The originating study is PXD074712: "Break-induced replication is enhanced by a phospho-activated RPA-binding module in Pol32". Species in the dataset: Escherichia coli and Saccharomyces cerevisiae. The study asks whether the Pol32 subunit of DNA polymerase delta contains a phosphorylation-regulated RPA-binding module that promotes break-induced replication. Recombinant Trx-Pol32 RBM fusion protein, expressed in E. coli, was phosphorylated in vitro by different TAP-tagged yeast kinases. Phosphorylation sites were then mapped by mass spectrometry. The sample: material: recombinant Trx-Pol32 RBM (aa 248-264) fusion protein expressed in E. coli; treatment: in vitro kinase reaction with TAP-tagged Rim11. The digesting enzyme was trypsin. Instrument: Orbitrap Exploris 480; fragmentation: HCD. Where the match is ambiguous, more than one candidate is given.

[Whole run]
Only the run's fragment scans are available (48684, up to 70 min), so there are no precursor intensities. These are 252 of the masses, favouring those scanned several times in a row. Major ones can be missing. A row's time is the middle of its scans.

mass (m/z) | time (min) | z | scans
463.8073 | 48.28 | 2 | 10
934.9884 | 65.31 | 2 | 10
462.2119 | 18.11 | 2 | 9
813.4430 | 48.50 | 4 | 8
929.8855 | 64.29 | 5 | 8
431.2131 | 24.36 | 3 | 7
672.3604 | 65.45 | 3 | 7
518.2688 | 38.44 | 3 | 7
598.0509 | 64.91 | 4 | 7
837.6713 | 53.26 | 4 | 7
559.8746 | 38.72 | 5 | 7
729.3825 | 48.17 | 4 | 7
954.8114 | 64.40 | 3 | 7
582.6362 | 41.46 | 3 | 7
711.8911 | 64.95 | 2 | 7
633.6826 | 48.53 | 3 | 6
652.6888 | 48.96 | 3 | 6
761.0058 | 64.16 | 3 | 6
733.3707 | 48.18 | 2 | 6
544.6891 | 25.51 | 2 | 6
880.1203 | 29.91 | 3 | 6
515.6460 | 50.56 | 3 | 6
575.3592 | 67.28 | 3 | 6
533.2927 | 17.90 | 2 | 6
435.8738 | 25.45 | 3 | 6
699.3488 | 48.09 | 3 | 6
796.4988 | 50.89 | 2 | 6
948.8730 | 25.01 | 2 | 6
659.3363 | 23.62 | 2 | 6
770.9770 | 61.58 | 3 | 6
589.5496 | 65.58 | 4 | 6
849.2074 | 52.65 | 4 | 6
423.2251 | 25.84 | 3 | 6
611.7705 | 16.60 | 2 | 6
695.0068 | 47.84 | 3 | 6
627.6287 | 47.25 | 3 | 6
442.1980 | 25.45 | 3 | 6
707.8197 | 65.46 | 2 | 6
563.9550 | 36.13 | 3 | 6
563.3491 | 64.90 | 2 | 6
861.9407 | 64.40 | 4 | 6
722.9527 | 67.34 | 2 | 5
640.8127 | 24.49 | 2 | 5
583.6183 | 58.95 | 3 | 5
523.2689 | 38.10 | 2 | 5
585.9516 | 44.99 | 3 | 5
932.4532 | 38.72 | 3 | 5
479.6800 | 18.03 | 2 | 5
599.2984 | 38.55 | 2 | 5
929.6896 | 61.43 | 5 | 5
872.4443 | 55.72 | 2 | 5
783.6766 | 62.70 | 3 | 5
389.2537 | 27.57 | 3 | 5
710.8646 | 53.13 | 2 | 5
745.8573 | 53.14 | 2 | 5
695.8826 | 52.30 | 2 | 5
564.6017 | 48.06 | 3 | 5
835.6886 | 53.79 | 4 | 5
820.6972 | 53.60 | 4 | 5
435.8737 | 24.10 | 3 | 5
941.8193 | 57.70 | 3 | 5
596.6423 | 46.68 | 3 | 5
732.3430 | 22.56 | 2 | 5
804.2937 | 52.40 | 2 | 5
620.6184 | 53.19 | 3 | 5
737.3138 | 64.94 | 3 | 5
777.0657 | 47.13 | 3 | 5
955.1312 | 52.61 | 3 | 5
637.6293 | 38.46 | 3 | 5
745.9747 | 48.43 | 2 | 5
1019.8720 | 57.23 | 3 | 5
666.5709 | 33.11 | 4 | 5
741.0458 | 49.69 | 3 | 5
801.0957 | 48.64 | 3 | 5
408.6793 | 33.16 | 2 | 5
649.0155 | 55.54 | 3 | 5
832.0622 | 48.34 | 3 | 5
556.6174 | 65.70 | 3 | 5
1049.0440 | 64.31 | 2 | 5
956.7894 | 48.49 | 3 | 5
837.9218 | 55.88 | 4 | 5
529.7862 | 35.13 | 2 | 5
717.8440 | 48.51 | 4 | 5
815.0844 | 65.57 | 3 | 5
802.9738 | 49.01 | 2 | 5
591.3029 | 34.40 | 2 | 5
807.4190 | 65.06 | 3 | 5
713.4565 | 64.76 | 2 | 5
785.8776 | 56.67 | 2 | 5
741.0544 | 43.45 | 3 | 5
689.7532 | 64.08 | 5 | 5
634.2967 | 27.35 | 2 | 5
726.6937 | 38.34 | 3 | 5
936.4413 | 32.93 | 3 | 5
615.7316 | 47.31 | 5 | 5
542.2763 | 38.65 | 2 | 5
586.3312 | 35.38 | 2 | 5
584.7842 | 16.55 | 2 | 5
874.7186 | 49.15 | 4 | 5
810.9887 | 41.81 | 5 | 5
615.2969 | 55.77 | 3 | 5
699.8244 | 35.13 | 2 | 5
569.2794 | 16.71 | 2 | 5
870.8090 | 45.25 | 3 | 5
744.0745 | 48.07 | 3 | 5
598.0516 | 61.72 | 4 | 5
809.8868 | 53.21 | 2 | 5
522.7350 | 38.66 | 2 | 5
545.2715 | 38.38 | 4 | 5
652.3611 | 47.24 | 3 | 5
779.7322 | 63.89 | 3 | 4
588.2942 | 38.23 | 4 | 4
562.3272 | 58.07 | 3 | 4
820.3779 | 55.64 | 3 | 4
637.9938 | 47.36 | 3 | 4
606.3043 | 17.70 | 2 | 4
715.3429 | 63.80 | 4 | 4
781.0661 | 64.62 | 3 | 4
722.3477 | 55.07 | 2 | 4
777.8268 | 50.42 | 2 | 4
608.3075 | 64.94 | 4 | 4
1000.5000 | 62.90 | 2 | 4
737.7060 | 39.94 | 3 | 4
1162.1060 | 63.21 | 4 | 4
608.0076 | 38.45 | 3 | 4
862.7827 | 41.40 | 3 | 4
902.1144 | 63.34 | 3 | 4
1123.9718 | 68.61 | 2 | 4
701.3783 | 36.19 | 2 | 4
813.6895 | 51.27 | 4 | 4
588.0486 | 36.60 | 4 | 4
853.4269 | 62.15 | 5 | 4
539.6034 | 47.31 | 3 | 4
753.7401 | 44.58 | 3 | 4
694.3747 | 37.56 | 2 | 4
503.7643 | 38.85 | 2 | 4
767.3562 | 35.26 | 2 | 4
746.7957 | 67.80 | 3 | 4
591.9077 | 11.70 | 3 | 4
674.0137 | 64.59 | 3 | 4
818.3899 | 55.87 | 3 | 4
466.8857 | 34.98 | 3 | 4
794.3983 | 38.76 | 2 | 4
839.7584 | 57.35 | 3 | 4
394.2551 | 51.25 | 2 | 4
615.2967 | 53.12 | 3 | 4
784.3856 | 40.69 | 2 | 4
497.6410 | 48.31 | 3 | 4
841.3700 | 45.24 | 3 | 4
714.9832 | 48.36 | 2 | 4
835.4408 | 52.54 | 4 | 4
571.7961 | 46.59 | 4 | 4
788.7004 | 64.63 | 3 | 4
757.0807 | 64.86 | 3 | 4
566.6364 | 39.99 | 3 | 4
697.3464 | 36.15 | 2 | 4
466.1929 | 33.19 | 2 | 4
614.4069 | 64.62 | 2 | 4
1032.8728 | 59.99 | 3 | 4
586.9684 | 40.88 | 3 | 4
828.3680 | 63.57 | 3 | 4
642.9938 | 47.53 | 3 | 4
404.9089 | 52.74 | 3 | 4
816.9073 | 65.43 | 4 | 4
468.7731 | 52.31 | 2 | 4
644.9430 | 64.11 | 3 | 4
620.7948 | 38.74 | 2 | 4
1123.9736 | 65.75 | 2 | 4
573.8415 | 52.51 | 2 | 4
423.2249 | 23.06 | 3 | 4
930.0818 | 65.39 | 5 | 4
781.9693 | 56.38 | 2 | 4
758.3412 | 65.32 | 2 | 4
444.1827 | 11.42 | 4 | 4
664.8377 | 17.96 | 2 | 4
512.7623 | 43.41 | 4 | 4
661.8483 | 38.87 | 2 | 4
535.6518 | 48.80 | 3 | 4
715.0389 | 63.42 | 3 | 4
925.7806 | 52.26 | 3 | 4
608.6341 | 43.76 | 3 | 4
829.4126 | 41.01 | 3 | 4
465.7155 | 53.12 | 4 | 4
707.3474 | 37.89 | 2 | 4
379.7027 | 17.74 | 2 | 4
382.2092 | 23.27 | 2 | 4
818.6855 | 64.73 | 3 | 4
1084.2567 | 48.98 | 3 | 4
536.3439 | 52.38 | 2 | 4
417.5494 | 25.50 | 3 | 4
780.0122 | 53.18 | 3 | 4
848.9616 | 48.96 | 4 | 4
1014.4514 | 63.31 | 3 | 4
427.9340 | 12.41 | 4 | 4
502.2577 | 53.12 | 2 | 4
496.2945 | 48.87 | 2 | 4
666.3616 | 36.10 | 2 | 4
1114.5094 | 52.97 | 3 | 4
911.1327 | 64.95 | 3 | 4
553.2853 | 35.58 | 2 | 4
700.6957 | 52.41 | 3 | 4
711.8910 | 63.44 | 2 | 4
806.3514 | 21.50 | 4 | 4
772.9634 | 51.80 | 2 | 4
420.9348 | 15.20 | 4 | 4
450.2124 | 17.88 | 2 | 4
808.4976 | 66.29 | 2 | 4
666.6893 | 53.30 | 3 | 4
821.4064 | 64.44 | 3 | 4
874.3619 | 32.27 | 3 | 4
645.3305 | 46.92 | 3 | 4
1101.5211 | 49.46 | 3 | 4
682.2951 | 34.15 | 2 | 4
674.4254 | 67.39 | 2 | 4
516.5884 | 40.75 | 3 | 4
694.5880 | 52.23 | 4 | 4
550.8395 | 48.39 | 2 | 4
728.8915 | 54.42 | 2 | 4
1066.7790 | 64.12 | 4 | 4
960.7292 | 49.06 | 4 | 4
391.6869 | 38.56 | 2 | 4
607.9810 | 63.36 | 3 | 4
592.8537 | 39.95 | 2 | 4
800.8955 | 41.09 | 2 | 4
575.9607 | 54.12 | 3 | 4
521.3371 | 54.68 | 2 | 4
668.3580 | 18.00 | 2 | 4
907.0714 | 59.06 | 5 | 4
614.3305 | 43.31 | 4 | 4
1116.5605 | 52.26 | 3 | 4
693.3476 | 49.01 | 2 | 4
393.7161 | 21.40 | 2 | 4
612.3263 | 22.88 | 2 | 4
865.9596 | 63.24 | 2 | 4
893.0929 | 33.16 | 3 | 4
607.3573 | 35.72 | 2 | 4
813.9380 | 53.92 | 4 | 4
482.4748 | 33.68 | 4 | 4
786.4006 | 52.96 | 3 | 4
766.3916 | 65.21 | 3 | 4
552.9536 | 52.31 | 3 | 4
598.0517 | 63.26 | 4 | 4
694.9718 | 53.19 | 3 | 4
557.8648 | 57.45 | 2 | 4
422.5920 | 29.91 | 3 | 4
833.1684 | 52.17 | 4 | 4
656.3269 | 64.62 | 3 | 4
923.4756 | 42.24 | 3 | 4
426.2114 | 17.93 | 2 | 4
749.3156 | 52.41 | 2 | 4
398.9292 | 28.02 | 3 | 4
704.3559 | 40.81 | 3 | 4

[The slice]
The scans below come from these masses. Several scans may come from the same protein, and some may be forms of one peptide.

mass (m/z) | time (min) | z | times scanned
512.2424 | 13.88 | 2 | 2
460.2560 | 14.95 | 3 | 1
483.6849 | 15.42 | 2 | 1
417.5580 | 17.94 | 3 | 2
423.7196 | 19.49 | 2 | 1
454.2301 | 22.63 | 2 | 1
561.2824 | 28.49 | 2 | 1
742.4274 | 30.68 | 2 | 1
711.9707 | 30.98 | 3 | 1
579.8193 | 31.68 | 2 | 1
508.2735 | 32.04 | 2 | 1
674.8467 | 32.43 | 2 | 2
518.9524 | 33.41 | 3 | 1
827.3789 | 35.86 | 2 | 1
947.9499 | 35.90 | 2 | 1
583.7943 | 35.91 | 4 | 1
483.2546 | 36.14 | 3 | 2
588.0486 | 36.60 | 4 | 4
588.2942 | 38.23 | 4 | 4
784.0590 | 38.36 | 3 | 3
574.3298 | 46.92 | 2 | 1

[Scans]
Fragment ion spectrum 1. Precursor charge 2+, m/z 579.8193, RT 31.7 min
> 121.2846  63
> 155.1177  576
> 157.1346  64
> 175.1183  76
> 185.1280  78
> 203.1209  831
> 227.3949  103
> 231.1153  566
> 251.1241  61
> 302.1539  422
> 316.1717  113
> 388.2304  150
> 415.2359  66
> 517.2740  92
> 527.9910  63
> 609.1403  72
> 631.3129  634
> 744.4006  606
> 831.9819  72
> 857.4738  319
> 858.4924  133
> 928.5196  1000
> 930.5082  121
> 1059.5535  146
Fragment annotation:
- 175.12: y1 +R
- 388.23: y4 +AAA
- 517.27: y5 +E
- 631.31: y6 +N
- 744.40: y7 +I
- 857.47: y8 +L
- 928.52: y9 +A
- 1059.55: y10 +M
- 231.12: b2 +VM
- 302.15: b3 +A
- 415.24: b4 +L
- 203.12: a2
- 157.13: int. AL-28
- 185.13: int. AL
Top hit: VMALINEAAAR
How sure: 99%
Source protein: DNA polymerase III subunit tau (dnaX, P06710)

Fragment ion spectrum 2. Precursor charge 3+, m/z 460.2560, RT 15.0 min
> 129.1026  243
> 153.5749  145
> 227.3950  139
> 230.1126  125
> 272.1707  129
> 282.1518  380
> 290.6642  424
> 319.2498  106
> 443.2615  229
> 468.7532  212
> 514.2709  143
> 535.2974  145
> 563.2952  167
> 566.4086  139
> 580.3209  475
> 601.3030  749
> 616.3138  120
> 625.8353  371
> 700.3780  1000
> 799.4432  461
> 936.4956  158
Fragment annotation:
- 272.17: y2 +PR
- 514.27: y4 +NQ
- 601.30: y5 +S
- 700.38: y6 +V
- 799.44: y7 +V
- 936.50: y8 +H
- 468.75: y8(2+)
- 625.84: y12(2+)
- 443.26: b5
- 580.32: b6 +H
- 290.66: b6(2+)
- 563.30: b6-17
- 282.15: b6-17(2+)
Top hit: KGSGIHVVSNQPR
How sure: 99%
Source protein: Exu regulon transcriptional regulator (exuR, P0ACL3)

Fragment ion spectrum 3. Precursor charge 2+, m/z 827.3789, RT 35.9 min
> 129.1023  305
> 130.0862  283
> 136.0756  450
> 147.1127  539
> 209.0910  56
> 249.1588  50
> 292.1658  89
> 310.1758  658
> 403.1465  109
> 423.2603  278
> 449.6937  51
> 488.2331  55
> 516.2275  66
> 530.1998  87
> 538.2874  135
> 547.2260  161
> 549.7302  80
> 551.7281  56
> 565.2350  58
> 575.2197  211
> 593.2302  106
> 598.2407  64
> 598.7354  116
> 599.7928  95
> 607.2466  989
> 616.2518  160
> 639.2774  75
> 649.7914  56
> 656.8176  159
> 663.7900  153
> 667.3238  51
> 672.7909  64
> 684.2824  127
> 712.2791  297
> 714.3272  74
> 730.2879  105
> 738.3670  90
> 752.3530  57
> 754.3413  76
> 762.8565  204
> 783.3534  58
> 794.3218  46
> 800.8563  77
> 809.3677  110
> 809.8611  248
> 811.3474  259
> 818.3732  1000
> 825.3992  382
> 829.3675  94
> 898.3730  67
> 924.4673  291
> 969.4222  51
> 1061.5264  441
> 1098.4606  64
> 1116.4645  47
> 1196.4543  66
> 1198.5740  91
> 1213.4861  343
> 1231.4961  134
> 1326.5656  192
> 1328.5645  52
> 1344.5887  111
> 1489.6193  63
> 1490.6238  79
Fragment annotation:
- 147.11: y1 +K
- 310.18: y2 +Y
- 423.26: y3 +L
- 538.29: y4 +D
- 667.32: y5 +E
- 738.37: y6 +A
- 825.40: y7 +S
- 924.47: y8 +V
- 1061.53: y9 +H
- 1198.57: y10 +H
- 599.79: y10(2+)
- 656.82: y11(2+) +N
- 714.33: y12(2+) +D
- 762.86: y13(2+) +P
- 593.23: b5
- 730.29: b6 +H
- 1116.46: b10
- 1231.50: b11 +D
- 616.25: b11(2+)
- 1344.59: b12 +L
- 672.79: b12(2+)
- 129.10: y1-18
- 130.09: y1-17
- 292.17: y2-18
- 754.34: y13-17(2+)
- 209.09: b2-18
- 575.22: b5-18
- 712.28: b6-18
- 811.35: b7-18
- 898.37: b8-18
- 449.69: b8-18(2+)
- 969.42: b9-18
- 1098.46: b10-18
- 549.73: b10-18(2+)
- 1213.49: b11-18
- 607.25: b11-18(2+)
- 1326.57: b12-18
- 663.79: b12-18(2+)
- 1490.62: b13-17
- 565.24: a5
- 818.37: precursor-18(2+)
- 403.15: int. SAED
- 488.23: int. NHHV
- 136.08: immonium Y
Top hit: EPDNHHVSAEDLYK
How sure: 99%
Source protein: Ferric uptake regulation protein (fur, P0A9B1)

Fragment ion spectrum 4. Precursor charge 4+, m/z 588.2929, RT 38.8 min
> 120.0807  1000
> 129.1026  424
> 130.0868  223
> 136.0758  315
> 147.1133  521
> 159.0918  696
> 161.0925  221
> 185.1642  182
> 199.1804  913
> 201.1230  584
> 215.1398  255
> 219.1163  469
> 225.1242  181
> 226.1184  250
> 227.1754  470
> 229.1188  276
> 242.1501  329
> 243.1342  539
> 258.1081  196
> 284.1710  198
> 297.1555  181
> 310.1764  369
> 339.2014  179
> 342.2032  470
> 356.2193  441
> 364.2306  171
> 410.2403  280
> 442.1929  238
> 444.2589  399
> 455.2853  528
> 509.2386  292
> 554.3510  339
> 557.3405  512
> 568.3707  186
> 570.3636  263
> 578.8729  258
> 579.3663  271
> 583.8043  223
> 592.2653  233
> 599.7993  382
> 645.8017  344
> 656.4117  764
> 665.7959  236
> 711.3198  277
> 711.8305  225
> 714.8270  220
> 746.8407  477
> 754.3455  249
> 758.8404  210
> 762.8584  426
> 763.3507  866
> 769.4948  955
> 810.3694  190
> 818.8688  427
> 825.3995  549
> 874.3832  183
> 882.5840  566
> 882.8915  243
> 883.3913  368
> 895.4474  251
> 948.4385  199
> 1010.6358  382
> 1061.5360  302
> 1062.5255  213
Relative to scan 3, this peptide measures about 696.40 Da heavier. Shared peaks include scan 3's y1, y2, y7, y9 and y10(2+).
Fragment annotation:
- 147.11: y1 +K
- 310.18: y2 +Y
- 825.40: y7
- 1061.54: y9 +HV
- 599.80: y10(2+) +H
- 714.83: y12(2+) +DN(+0.98)
- 763.35: y13(2+) +P
- 509.24: y13(3+)
- 948.44: y16(2+) +LQE
- 227.18: b2 +IL
- 356.22: b3 +E
- 455.29: b4 +V
- 568.37: b5 +L
- 129.10: y1-18
- 130.09: y1-17
- 754.35: y13-18(2+)
- 818.87: y14-18(2+)
- 882.89: y15-18(2+)
- 883.39: y15-17(2+)
- 199.18: a2
- 342.20: int. LEV
- 136.08: immonium Y
Top hit: ILEVLQEPDN(+0.98)HHVSAEDLYK
How sure: 90%
Source protein: Ferric uptake regulation protein (fur, P0A9B1)

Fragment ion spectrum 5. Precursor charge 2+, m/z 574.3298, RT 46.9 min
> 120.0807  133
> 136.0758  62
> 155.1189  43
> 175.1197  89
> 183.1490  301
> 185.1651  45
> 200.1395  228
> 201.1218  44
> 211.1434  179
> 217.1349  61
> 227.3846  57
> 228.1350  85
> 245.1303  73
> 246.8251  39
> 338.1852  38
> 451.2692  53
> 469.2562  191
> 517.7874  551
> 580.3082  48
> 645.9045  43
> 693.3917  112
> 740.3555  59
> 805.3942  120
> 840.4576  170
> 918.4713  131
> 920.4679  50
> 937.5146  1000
Fragment annotation:
- 175.12: y1 +R
- 338.19: y2 +Y
- 451.27: y3 +I
- 580.31: y4 +E
- 693.39: y5 +I
- 840.46: y6 +F
- 937.51: y7 +P
- 469.26: y7(2+)
- 517.79: y8(2+) +P
- 211.14: b2 +LP
- 183.15: a2
- 217.13: int. PF-28
- 245.13: int. PF
- 120.08: immonium F
- 136.08: immonium Y
Top hit: LPPFIEIYR
How sure: 99%
Source protein: Acetylornithine deacetylase (argE, Q8X742)

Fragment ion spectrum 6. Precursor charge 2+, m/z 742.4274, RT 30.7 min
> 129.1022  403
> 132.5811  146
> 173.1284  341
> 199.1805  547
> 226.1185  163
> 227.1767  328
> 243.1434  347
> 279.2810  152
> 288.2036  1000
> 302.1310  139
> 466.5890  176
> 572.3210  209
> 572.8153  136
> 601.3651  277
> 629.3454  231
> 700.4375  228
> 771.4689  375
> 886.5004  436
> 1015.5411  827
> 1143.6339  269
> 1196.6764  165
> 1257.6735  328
Fragment annotation:
- 288.20: y2 +LR
- 601.37: y5 +VVD
- 700.44: y6 +V
- 771.47: y7 +A
- 886.50: y8 +D
- 1015.54: y9 +E
- 1143.63: y10 +K
- 572.32: y10(2+)
- 1257.67: y11 +N
- 629.35: y11(2+)
- 227.18: b2 +LI
- 199.18: a2
- 243.14: int. NK
Top hit: LINKEDAVVVDLR
How sure: 99%
Source protein: Uncharacterized protein YibN (yibN, P0AG29)

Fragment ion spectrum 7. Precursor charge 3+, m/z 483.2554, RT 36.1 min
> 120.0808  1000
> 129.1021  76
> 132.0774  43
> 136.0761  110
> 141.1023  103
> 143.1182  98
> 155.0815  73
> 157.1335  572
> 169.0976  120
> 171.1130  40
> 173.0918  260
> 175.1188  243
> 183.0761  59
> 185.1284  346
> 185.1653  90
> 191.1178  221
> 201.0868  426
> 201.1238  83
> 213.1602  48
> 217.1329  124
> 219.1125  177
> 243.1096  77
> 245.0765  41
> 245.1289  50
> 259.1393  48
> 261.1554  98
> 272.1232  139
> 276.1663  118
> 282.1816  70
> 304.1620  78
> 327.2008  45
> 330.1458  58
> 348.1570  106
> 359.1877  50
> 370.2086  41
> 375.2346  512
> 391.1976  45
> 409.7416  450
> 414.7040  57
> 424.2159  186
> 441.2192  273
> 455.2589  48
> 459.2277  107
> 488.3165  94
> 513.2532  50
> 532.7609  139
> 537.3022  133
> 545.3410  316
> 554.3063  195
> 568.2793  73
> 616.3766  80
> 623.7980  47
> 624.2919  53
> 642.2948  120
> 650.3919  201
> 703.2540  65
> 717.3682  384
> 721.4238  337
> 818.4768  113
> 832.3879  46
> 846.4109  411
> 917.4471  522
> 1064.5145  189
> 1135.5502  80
Fragment annotation:
- 175.12: y1 +R
- 276.17: y2 +T
- 375.23: y3 +V
- 488.32: y4 +I
- 545.34: y5 +G
- 616.38: y6 +A
- 213.16: b2 +VL
- 327.20: b3 +N
- 455.26: b4 +Q
- 717.37: b6 +FD
- 832.39: b7 +D
- 259.14: y2-17
- 185.17: a2
- 120.08: immonium F
Top hit: VLNQFDDAGIVTR
How sure: 99%
Source protein: Ferric uptake regulation protein (fur, P0A9B1)
Probably co-isolated: FPAIIYGGK (2+, m/z 483.28): b2 245.13, y3 261.16, y4 424.22, y5 537.30, y7 721.42, y8 818.48

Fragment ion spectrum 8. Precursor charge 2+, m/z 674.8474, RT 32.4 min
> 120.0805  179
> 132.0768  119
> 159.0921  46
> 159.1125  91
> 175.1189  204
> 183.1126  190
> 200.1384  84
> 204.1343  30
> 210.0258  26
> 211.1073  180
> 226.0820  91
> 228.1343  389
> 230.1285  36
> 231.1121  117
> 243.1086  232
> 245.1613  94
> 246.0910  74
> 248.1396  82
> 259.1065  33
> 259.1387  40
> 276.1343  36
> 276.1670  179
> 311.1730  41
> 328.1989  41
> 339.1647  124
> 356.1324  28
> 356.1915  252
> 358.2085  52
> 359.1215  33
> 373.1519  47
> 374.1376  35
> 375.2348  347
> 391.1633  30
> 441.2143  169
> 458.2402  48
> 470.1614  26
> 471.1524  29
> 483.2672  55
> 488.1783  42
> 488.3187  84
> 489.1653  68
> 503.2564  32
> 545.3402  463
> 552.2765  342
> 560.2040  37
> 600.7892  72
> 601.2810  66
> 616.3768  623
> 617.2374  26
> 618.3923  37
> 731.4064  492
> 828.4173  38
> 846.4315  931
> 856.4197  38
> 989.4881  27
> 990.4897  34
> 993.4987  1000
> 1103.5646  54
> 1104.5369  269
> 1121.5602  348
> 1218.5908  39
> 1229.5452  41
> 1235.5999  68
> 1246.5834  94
Relative to scan 7, this peptide measures about 99.06 Da lighter. Shared peaks include scan 7's y1, y2, y3, y4, y5 and y6. Shifted by that mass: scan 7's b3 to 228.13 (b2 here), b4 to 356.19 (b3 here).
Fragment annotation:
- 175.12: y1 +R
- 276.17: y2 +T
- 375.23: y3 +V
- 488.32: y4 +I
- 545.34: y5 +G
- 616.38: y6 +A
- 731.41: y7 +D
- 846.43: y8 +D
- 993.50: y9 +F
- 1121.56: y10 +Q
- 1235.60: y11 +N
- 228.13: b2 +LN
- 356.19: b3 +Q
- 503.26: b4 +F
- 259.14: y2-17
- 358.21: y3-17
- 828.42: y8-18
- 1104.54: y10-17
- 552.28: y10-18(2+)
- 211.11: b2-17
- 339.16: b3-17
- 200.14: a2
- 328.20: a3
- 243.11: int. NQ
- 248.14: int. QF-28
- 276.13: int. QF
- 359.12: int. DDAG
- 391.16: int. QFD
- 120.08: immonium F
Top hit: LNQFDDAGIVTR
How sure: 99%
Source protein: Ferric uptake regulation protein (fur, P0A9B1)

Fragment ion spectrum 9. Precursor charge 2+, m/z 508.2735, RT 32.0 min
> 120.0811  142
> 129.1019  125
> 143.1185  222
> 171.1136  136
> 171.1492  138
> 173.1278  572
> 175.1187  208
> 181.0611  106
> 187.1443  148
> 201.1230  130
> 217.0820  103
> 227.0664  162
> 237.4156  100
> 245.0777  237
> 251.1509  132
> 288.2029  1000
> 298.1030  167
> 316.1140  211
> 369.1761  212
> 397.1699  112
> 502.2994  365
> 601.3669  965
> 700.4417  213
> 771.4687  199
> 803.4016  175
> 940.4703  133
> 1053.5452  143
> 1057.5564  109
Relative to scan 6, this peptide measures about 468.31 Da lighter. Shared peaks include scan 6's y2, y5, y6 and y7.
Fragment annotation:
- 175.12: y1 +R
- 288.20: y2 +L
- 502.30: y4 +VD
- 601.37: y5 +V
- 700.44: y6 +V
- 771.47: y7 +A
- 245.08: b2 +ED
- 316.11: b3 +A
- 227.07: b2-18
- 298.10: b3-18
- 397.17: b4-18
- 217.08: a2
- 143.12: int. AV-28
- 171.11: int. AV
Top hit: EDAVVVDLR
How sure: 99%
Source protein: Uncharacterized protein YibN (yibN, P0AG29)

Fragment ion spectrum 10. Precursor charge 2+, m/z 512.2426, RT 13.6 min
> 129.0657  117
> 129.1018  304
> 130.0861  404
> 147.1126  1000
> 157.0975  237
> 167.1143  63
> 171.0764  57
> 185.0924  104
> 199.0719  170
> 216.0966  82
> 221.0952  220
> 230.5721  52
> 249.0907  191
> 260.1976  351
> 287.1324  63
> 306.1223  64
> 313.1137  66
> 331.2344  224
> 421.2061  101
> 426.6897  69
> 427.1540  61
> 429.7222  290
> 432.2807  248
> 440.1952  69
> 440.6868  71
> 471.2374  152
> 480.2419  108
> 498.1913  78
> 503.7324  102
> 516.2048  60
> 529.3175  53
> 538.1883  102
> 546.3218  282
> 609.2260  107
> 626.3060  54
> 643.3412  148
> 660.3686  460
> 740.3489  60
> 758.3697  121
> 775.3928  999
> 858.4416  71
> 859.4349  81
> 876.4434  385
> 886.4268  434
Fragment annotation:
- 147.11: y1 +K
- 260.20: y2 +L
- 331.23: y3 +A
- 432.28: y4 +T
- 546.32: y5 +N
- 660.37: y6 +N
- 775.39: y7 +D
- 876.44: y8 +T
- 249.09: b2 +M(+15.99)T
- 129.10: y1-18
- 130.09: y1-17
- 643.34: y6-17
- 758.37: y7-17
- 858.44: y8-18
- 429.72: y8-18(2+)
- 185.09: b2-64
- 221.10: a2
- 480.24: precursor-64(2+)
- 503.73: precursor-17(2+)
- 216.10: int. NT
Top hit: M(+15.99)TDNNTALK
How sure: 99%
Source protein: Ferric uptake regulation protein (fur, P0A9B1)

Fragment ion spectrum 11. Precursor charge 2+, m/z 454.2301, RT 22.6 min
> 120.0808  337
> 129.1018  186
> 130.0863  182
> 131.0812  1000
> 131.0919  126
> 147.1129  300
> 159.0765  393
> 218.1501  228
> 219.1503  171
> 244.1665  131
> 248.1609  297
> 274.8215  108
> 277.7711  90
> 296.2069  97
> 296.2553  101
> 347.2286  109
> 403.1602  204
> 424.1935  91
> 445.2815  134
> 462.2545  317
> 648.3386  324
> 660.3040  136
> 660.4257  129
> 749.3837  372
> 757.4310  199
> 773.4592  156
Fragment annotation:
- 147.11: y1 +K
- 248.16: y2 +T
- 347.23: y3 +V
- 462.25: y4 +D
- 648.34: y5 +W
- 749.38: y6 +T
- 159.08: b2 +SA
- 660.30: b6
- 129.10: y1-18
- 130.09: y1-17
- 131.08: a2
- 403.16: int. TWD
Top hit: SATWDVTK
How sure: 99%
Source protein: Ferrienterobactin receptor (fepA, P05825)

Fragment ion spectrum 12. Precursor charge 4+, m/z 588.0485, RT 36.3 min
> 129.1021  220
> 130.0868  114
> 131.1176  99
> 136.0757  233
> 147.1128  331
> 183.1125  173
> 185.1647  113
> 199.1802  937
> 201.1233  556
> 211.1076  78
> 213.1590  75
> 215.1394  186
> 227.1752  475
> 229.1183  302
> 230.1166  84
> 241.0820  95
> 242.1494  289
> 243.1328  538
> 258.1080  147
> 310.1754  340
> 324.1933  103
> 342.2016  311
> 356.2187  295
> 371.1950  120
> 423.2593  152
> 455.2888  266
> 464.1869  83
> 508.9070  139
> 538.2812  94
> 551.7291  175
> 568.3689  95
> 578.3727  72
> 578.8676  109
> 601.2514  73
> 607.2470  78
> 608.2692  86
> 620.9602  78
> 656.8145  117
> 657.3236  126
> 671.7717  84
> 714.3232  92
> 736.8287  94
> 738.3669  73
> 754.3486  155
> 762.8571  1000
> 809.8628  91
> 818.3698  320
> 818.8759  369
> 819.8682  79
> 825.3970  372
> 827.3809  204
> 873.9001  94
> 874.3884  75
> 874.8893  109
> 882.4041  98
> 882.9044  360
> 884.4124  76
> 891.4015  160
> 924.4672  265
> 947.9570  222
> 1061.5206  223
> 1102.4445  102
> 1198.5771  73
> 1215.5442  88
Relative to scan 4, the neutral mass is about 0.98 Da lighter. Shared peaks include that scan's b2, b3, b4, b5, y1, y2, y7 and y9. Moved by the same mass, divided by the ion's charge: scan 4's y12(2+) to 714.32, y13(2+) to 762.86, y13(3+) to 508.91, y16(2+) to 947.96.
Fragment annotation:
- 147.11: y1 +K
- 310.18: y2 +Y
- 423.26: y3 +L
- 538.28: y4 +D
- 738.37: y6 +AE
- 825.40: y7 +S
- 924.47: y8 +V
- 1061.52: y9 +H
- 1198.58: y10 +H
- 656.81: y11(2+) +N
- 714.32: y12(2+) +D
- 762.86: y13(2+) +P
- 508.91: y13(3+)
- 827.38: y14(2+) +E
- 891.40: y15(2+) +Q
- 947.96: y16(2+) +L
- 227.18: b2 +IL
- 356.22: b3 +E
- 455.29: b4 +V
- 568.37: b5 +L
- 129.10: y1-18
- 130.09: y1-17
- 754.35: y13-17(2+)
- 818.37: y14-18(2+)
- 818.88: y14-17(2+)
- 882.40: y15-18(2+)
- 882.90: y15-17(2+)
- 199.18: a2
- 185.16: int. VL-28
- 201.12: int. EV-28
- 211.11: int. EV-18
- 213.16: int. VL
- 215.14: int. LE-28
- 229.12: int. EV
- 242.15: int. LQ
- 243.13: int. LE
- 258.11: int. QE
- 324.19: int. LEV-18
- 342.20: int. LEV
- 371.20: int. LQE
- 464.19: int. PDNH
- 601.25: int. PDNHH
- 136.08: immonium Y
Top hit: ILEVLQEPDNHHVSAEDLYK
How sure: 99%
Source protein: Ferric uptake regulation protein (fur, P0A9B1)

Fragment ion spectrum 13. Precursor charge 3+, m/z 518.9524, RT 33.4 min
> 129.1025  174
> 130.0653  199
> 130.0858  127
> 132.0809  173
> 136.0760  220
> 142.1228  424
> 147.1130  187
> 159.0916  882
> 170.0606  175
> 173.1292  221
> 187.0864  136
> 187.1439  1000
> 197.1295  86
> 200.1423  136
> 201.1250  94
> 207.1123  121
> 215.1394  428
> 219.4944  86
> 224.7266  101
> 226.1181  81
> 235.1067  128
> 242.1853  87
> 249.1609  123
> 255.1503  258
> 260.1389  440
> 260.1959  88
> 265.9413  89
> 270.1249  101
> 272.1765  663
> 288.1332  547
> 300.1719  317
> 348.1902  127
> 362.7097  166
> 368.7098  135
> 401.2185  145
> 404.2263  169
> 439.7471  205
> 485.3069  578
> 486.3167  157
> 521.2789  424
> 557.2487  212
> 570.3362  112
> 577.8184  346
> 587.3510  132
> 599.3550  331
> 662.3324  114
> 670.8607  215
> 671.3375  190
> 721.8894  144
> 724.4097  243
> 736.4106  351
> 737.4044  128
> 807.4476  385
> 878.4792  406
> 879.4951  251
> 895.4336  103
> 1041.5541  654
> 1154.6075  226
Fragment annotation:
- 147.11: y1 +K
- 260.20: y2 +L
- 485.31: y4 +PQ
- 599.36: y5 +N
- 736.41: y6 +H
- 368.71: y6(2+)
- 807.45: y7 +A
- 404.23: y7(2+)
- 878.48: y8 +A
- 439.75: y8(2+)
- 1041.55: y9 +Y
- 521.28: y9(2+)
- 577.82: y10(2+) +L
- 670.86: y11(2+) +W
- 215.14: b2 +IT
- 401.22: b3 +W
- 129.10: y1-18
- 130.09: y1-17
- 242.19: y2-18
- 197.13: b2-18
- 187.14: a2
- 207.11: int. YA-28
- 226.12: int. PQ
- 235.11: int. YA
- 260.14: int. TW-28
- 270.12: int. TW-18
- 272.18: int. WL-28
- 288.13: int. TW
- 300.17: int. WL
- 348.19: int. LYA
- 136.08: immonium Y
- 159.09: immonium W
Top hit: ITWLYAAHNPQLK
How sure: 99%
Source protein: Putative carboxymethylenebutenolidase (ysgA, Q8X8L4)

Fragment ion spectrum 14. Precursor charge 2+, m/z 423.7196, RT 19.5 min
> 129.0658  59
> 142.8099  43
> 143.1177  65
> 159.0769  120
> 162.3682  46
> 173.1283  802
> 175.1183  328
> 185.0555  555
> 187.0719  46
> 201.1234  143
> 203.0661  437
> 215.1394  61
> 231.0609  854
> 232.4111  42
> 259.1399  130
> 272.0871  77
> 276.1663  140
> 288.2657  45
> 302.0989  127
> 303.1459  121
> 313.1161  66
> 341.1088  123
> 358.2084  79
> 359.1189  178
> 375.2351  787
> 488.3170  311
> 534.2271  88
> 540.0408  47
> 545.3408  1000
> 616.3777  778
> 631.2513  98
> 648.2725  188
Compared with scan 8, the neutral mass is about 502.26 Da lighter. Recurring here: scan 8's y1, y2, y3, y4, y5 and y6.
Fragment annotation:
- 175.12: y1 +R
- 276.17: y2 +T
- 375.24: y3 +V
- 488.32: y4 +I
- 545.34: y5 +G
- 616.38: y6 +A
- 231.06: b2 +DD
- 302.10: b3 +A
- 359.12: b4 +G
- 259.14: y2-17
- 358.21: y3-17
- 341.11: b4-18
- 203.07: a2
- 129.07: int. AG
- 159.08: int. DA-28
- 173.13: int. VT-28
- 187.07: int. DA
- 201.12: int. VT
Top hit: DDAGIVTR
How sure: 99%
Source protein: Ferric uptake regulation protein (fur, P0A9B1)

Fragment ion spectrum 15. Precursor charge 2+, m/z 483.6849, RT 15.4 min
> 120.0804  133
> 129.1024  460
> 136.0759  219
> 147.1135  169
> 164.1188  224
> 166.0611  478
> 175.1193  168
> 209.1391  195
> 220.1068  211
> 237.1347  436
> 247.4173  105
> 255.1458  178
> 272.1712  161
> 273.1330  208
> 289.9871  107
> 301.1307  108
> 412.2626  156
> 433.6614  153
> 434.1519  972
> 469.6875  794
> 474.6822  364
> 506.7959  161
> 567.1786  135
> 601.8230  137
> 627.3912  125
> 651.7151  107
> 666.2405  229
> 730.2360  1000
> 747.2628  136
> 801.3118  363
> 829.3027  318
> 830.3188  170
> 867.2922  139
Fragment annotation: none
Top hit: no confident match

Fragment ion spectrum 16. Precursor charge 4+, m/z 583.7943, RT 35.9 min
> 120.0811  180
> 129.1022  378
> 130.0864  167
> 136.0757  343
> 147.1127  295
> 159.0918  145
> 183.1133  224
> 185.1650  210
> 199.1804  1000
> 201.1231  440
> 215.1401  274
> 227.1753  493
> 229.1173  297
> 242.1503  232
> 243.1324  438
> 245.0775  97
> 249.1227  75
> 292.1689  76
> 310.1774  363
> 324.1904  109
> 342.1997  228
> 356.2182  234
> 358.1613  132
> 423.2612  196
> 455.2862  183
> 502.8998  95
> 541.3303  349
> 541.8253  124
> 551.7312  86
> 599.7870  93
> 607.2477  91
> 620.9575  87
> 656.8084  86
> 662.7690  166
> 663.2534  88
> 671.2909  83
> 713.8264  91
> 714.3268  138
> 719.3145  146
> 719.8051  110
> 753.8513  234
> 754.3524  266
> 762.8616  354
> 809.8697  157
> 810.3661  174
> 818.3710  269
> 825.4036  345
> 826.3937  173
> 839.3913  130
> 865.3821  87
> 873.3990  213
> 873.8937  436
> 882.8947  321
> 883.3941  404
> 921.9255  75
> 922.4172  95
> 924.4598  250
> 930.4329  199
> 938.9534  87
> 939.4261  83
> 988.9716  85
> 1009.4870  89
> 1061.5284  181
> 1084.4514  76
Relative to scan 12, the neutral mass is about 17.02 Da lighter. Shared peaks include scan 12's y2, y3, y7, y8, y9, y11(2+), y12(2+) and y13(2+). Moved by the same mass, divided by the ion's charge: scan 12's y15(2+) to 882.89.
Fragment annotation:
- 147.11: y1 +K
- 310.18: y2 +Y
- 423.26: y3 +L
- 825.40: y7
- 924.46: y8 +V
- 1061.53: y9 +H
- 599.79: y10(2+) +H
- 656.81: y11(2+) +N
- 714.33: y12(2+) +D
- 762.86: y13(2+) +P
- 882.89: y15(2+) +Q(-17.03)E
- 939.43: y16(2+) +L
- 988.97: y17(2+) +V
- 227.18: b2 +IL
- 356.22: b3 +E
- 455.29: b4 +V
- 129.10: y1-18
- 130.09: y1-17
- 753.85: y13-18(2+)
- 754.35: y13-17(2+)
- 818.37: y14-18(2+)
- 873.89: y15-18(2+)
- 930.43: y16-18(2+)
- 199.18: a2
- 201.12: int. EV-28
- 215.14: int. LE-28
- 229.12: int. EV
- 243.13: int. LE
- 245.08: int. ED
- 324.19: int. VLQ(-17.03)
- 342.20: int. LEV
- 358.16: int. EDL
- 136.08: immonium Y
- 883.39: y15(2+) iso1
Top hit: ILEVLQ(-17.03)EPDNHHVSAEDLYK
How sure: 70%
Source protein: Ferric uptake regulation protein (fur, P0A9B1), if the peptide is right

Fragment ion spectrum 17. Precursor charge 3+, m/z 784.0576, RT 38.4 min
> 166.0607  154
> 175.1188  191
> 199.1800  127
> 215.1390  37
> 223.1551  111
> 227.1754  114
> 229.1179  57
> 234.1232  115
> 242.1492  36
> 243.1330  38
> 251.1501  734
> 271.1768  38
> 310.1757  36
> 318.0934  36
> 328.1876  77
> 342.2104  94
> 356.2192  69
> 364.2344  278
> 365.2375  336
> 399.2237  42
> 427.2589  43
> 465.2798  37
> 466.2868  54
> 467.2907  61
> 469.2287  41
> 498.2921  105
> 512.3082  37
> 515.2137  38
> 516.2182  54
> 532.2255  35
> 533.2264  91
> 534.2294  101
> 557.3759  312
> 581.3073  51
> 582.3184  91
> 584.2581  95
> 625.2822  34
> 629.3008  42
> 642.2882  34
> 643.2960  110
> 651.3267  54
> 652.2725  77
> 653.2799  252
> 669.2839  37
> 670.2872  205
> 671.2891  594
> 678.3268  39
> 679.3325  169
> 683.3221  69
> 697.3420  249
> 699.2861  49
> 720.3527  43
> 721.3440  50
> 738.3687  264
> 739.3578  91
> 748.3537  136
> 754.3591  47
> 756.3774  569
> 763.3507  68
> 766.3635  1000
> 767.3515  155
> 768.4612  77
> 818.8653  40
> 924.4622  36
Fragment annotation:
- 310.18: y2 +YK
- 738.37: y6
- 924.46: y8 +VS
- 763.35: y13(2+)
- 227.18: b2 +IL
- 356.22: b3 +E
- 720.35: y6-18
- 721.34: y6-17
- 818.87: y14-18(2+)
- 199.18: a2
Top hit: ILEVLQEPDN(+0.98)HHVSAEDLYK
How sure: 30%
Source protein: Ferric uptake regulation protein (fur, P0A9B1), if the peptide is right

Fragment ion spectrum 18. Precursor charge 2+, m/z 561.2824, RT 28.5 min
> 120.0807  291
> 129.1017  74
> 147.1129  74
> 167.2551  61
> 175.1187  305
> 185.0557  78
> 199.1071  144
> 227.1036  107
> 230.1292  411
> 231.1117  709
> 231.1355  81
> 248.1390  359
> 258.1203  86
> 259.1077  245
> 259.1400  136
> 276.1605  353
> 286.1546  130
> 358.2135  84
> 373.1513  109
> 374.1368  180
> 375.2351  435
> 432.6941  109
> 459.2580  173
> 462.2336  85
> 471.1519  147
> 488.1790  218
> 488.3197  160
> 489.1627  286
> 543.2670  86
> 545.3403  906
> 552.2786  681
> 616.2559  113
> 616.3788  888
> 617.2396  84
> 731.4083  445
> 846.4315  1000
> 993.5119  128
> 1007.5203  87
Relative to scan 8, the neutral mass is about 227.13 Da lighter. Recurring here: scan 8's y1, y3, y4, y5, y6, y7 and y8.
Fragment annotation:
- 175.12: y1 +R
- 375.24: y3 +VT
- 488.32: y4 +I
- 545.34: y5 +G
- 616.38: y6 +A
- 731.41: y7 +D
- 846.43: y8 +D
- 259.14: y2-17
- 259.11: b2-17
- 373.15: b3-18
- 374.14: b3-17
- 488.18: b4-18
- 489.16: b4-17
- 248.14: a2
- 552.28: precursor-18(2+)
- 120.08: immonium F
Top hit: QFDDAGIVTR
How sure: 99%
Source protein: Ferric uptake regulation protein (fur, P0A9B1)

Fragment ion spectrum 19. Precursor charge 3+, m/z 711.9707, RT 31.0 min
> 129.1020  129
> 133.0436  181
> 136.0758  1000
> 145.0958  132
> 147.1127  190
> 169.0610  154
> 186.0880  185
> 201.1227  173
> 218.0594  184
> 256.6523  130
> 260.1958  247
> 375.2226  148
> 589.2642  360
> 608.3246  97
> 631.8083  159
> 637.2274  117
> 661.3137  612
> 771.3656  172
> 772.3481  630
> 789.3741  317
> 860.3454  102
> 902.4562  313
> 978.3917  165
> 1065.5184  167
Fragment annotation:
- 147.11: y1 +K
- 260.20: y2 +L
- 375.22: y3 +D
- 661.31: y6 +GND
- 789.37: y7 +Q
- 902.46: y8 +L
- 1065.52: y9 +Y
- 186.09: b2 +GQ
- 129.10: y1-18
- 771.37: y7-18
- 772.35: y7-17
- 169.06: b2-17
- 218.06: int. GC(+57.02)
- 133.04: immonium C(cam)
- 136.08: immonium Y
Top hit: GQGC(+57.02)YASAGGC(+57.02)YLQGNDDLK
How sure: 90%
Source protein: Ferrienterobactin receptor (fepA, P05825)

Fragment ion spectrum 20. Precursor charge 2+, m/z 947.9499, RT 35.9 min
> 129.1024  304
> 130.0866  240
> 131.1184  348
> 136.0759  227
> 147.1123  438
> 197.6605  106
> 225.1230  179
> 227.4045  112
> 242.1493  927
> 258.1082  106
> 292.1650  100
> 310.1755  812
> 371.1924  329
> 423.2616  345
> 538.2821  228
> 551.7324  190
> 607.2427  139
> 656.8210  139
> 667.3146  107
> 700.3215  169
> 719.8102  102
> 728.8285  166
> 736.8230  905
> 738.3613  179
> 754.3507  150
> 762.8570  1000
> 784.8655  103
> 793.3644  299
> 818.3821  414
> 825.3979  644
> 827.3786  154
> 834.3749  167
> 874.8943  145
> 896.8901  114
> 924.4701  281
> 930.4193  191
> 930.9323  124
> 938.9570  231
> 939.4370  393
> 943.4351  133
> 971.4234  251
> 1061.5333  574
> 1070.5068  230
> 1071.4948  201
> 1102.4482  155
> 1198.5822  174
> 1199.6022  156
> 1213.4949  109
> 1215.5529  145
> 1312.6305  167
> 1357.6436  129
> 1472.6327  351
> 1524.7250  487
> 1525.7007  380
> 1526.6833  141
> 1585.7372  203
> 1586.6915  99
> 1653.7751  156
Against scan 3, the neutral mass is about 241.14 Da heavier. Shared peaks include scan 3's y4, y6, y7, y8, y9, y10, y11(2+) and y13(2+). Moved by the same mass, divided by the ion's charge: that scan's b5 to 834.37 (b7 here), b6 to 971.42 (b8 here), b11 to 1472.63 (b13 here), b11(2+) to 736.82 (b13(2+) here), b12 to 1585.74 (b14 here).
Fragment annotation:
- 147.11: y1 +K
- 310.18: y2 +Y
- 423.26: y3 +L
- 538.28: y4 +D
- 738.36: y6 +AE
- 825.40: y7 +S
- 924.47: y8 +V
- 1061.53: y9 +H
- 1198.58: y10 +H
- 1312.63: y11 +N
- 656.82: y11(2+)
- 1524.73: y13 +PD
- 762.86: y13(2+)
- 1653.78: y14 +E
- 827.38: y14(2+)
- 242.15: b2 +LQ
- 371.19: b3 +E
- 834.37: b7
- 971.42: b8 +H
- 1070.51: b9 +V
- 1472.63: b13
- 736.82: b13(2+)
- 1585.74: b14 +L
- 793.36: b14(2+)
- 874.89: b15(2+) +Y
- 129.10: y1-18
- 130.09: y1-17
- 292.17: y2-18
- 754.35: y13-17(2+)
- 818.38: y14-18(2+)
- 225.12: b2-17
- 784.87: b14-17(2+)
- 943.44: a8
- 938.96: precursor-18(2+)
- 939.44: precursor-17(2+)
- 258.11: int. QE
- 136.08: immonium Y
Top hit: LQEPDNHHVSAEDLYK
How sure: 99%
Source protein: Ferric uptake regulation protein (fur, P0A9B1)

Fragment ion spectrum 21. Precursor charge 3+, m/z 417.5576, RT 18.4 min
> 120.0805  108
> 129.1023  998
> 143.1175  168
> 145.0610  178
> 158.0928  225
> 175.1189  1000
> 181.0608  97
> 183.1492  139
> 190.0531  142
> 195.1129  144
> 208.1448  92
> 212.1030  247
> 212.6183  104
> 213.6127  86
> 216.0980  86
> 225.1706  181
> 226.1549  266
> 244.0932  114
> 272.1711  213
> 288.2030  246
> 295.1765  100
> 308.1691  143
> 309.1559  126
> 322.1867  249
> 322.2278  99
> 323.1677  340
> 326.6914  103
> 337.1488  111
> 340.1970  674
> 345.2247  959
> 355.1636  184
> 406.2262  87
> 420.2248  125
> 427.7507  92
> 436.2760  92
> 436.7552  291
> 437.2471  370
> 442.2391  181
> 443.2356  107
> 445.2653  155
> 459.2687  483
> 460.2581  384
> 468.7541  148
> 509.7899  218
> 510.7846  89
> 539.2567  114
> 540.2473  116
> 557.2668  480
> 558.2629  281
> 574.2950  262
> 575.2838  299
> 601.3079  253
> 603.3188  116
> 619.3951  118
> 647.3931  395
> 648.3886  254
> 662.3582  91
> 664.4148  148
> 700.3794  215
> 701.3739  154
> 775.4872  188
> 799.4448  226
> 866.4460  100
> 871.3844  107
Against scan 2, this peptide measures about 128.10 Da lighter. Shared peaks include scan 2's y2, y5, y6, y7 and y8(2+).
Fragment annotation:
- 175.12: y1 +R
- 272.17: y2 +P
- 601.31: y5 +SNQ
- 700.38: y6 +V
- 799.44: y7 +V
- 468.75: y8(2+) +H
- 145.06: b2 +GS
- 158.09: y1-17
Top hit: GSGIHVVSNQPR
How sure: 99%
Source protein: Exu regulon transcriptional regulator (exuR, P0ACL3)
Probably co-isolated: KPNPPIKNEADNGLR (4+, m/z 416.48): b2 226.15, y2 288.20, b3 340.20, y3 345.22, y4 459.27, y5 574.30, b6 647.39, b7 775.49

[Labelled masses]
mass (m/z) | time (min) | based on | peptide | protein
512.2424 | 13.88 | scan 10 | M(+15.99)TDNNTALK | fur
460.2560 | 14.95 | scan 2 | KGSGIHVVSNQPR | exuR
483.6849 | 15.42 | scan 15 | no label | -
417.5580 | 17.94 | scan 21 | GSGIHVVSNQPR | exuR
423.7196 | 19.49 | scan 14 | DDAGIVTR | fur
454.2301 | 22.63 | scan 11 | SATWDVTK | fepA
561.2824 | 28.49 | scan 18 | QFDDAGIVTR | fur
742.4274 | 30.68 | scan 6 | LINKEDAVVVDLR | yibN
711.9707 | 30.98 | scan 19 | GQGC(+57.02)YASAGGC(+57.02)YLQGNDDLK | fepA
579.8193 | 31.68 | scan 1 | VMALINEAAAR | dnaX
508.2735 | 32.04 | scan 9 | EDAVVVDLR | yibN
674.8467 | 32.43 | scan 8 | LNQFDDAGIVTR | fur
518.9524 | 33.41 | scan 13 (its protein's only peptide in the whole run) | ITWLYAAHNPQLK | ysgA (rests on one peptide)
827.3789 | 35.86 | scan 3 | EPDNHHVSAEDLYK | fur
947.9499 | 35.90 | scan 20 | LQEPDNHHVSAEDLYK | fur
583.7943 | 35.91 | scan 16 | ILEVLQ(-17.03)EPDNHHVSAEDLYK (uncertain) | fur, if the peptide is right
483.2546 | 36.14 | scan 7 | VLNQFDDAGIVTR | fur
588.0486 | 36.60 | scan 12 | ILEVLQEPDNHHVSAEDLYK | fur
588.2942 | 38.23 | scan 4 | ILEVLQEPDN(+0.98)HHVSAEDLYK | fur
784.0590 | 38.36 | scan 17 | ILEVLQEPDN(+0.98)HHVSAEDLYK (only a guess) | fur, if the peptide is right
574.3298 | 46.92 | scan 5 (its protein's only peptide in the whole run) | LPPFIEIYR | argE (rests on one peptide)

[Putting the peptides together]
- Scans 2 and 21: 2 peptides of Exu regulon transcriptional regulator (exuR, P0ACL3). These scans cover residues 66-78 of its 258 residues.
- Scans 3, 4, 7, 8, 10, 12, 14, 18 and 20: 8 peptides of Ferric uptake regulation protein (fur, P0A9B1). These scans cover residues 1-9, 22-41 and 58-70 of its 148 residues. Scans 16 and 17 may belong here too.
- Scans 6 and 9: 2 peptides of Uncharacterized protein YibN (yibN, P0AG29). These scans cover residues 48-60 of its 143 residues.
- Scans 11 and 19: 2 peptides of Ferrienterobactin receptor (fepA, P05825). These scans cover residues 506-525 and 682-689 of its 746 residues.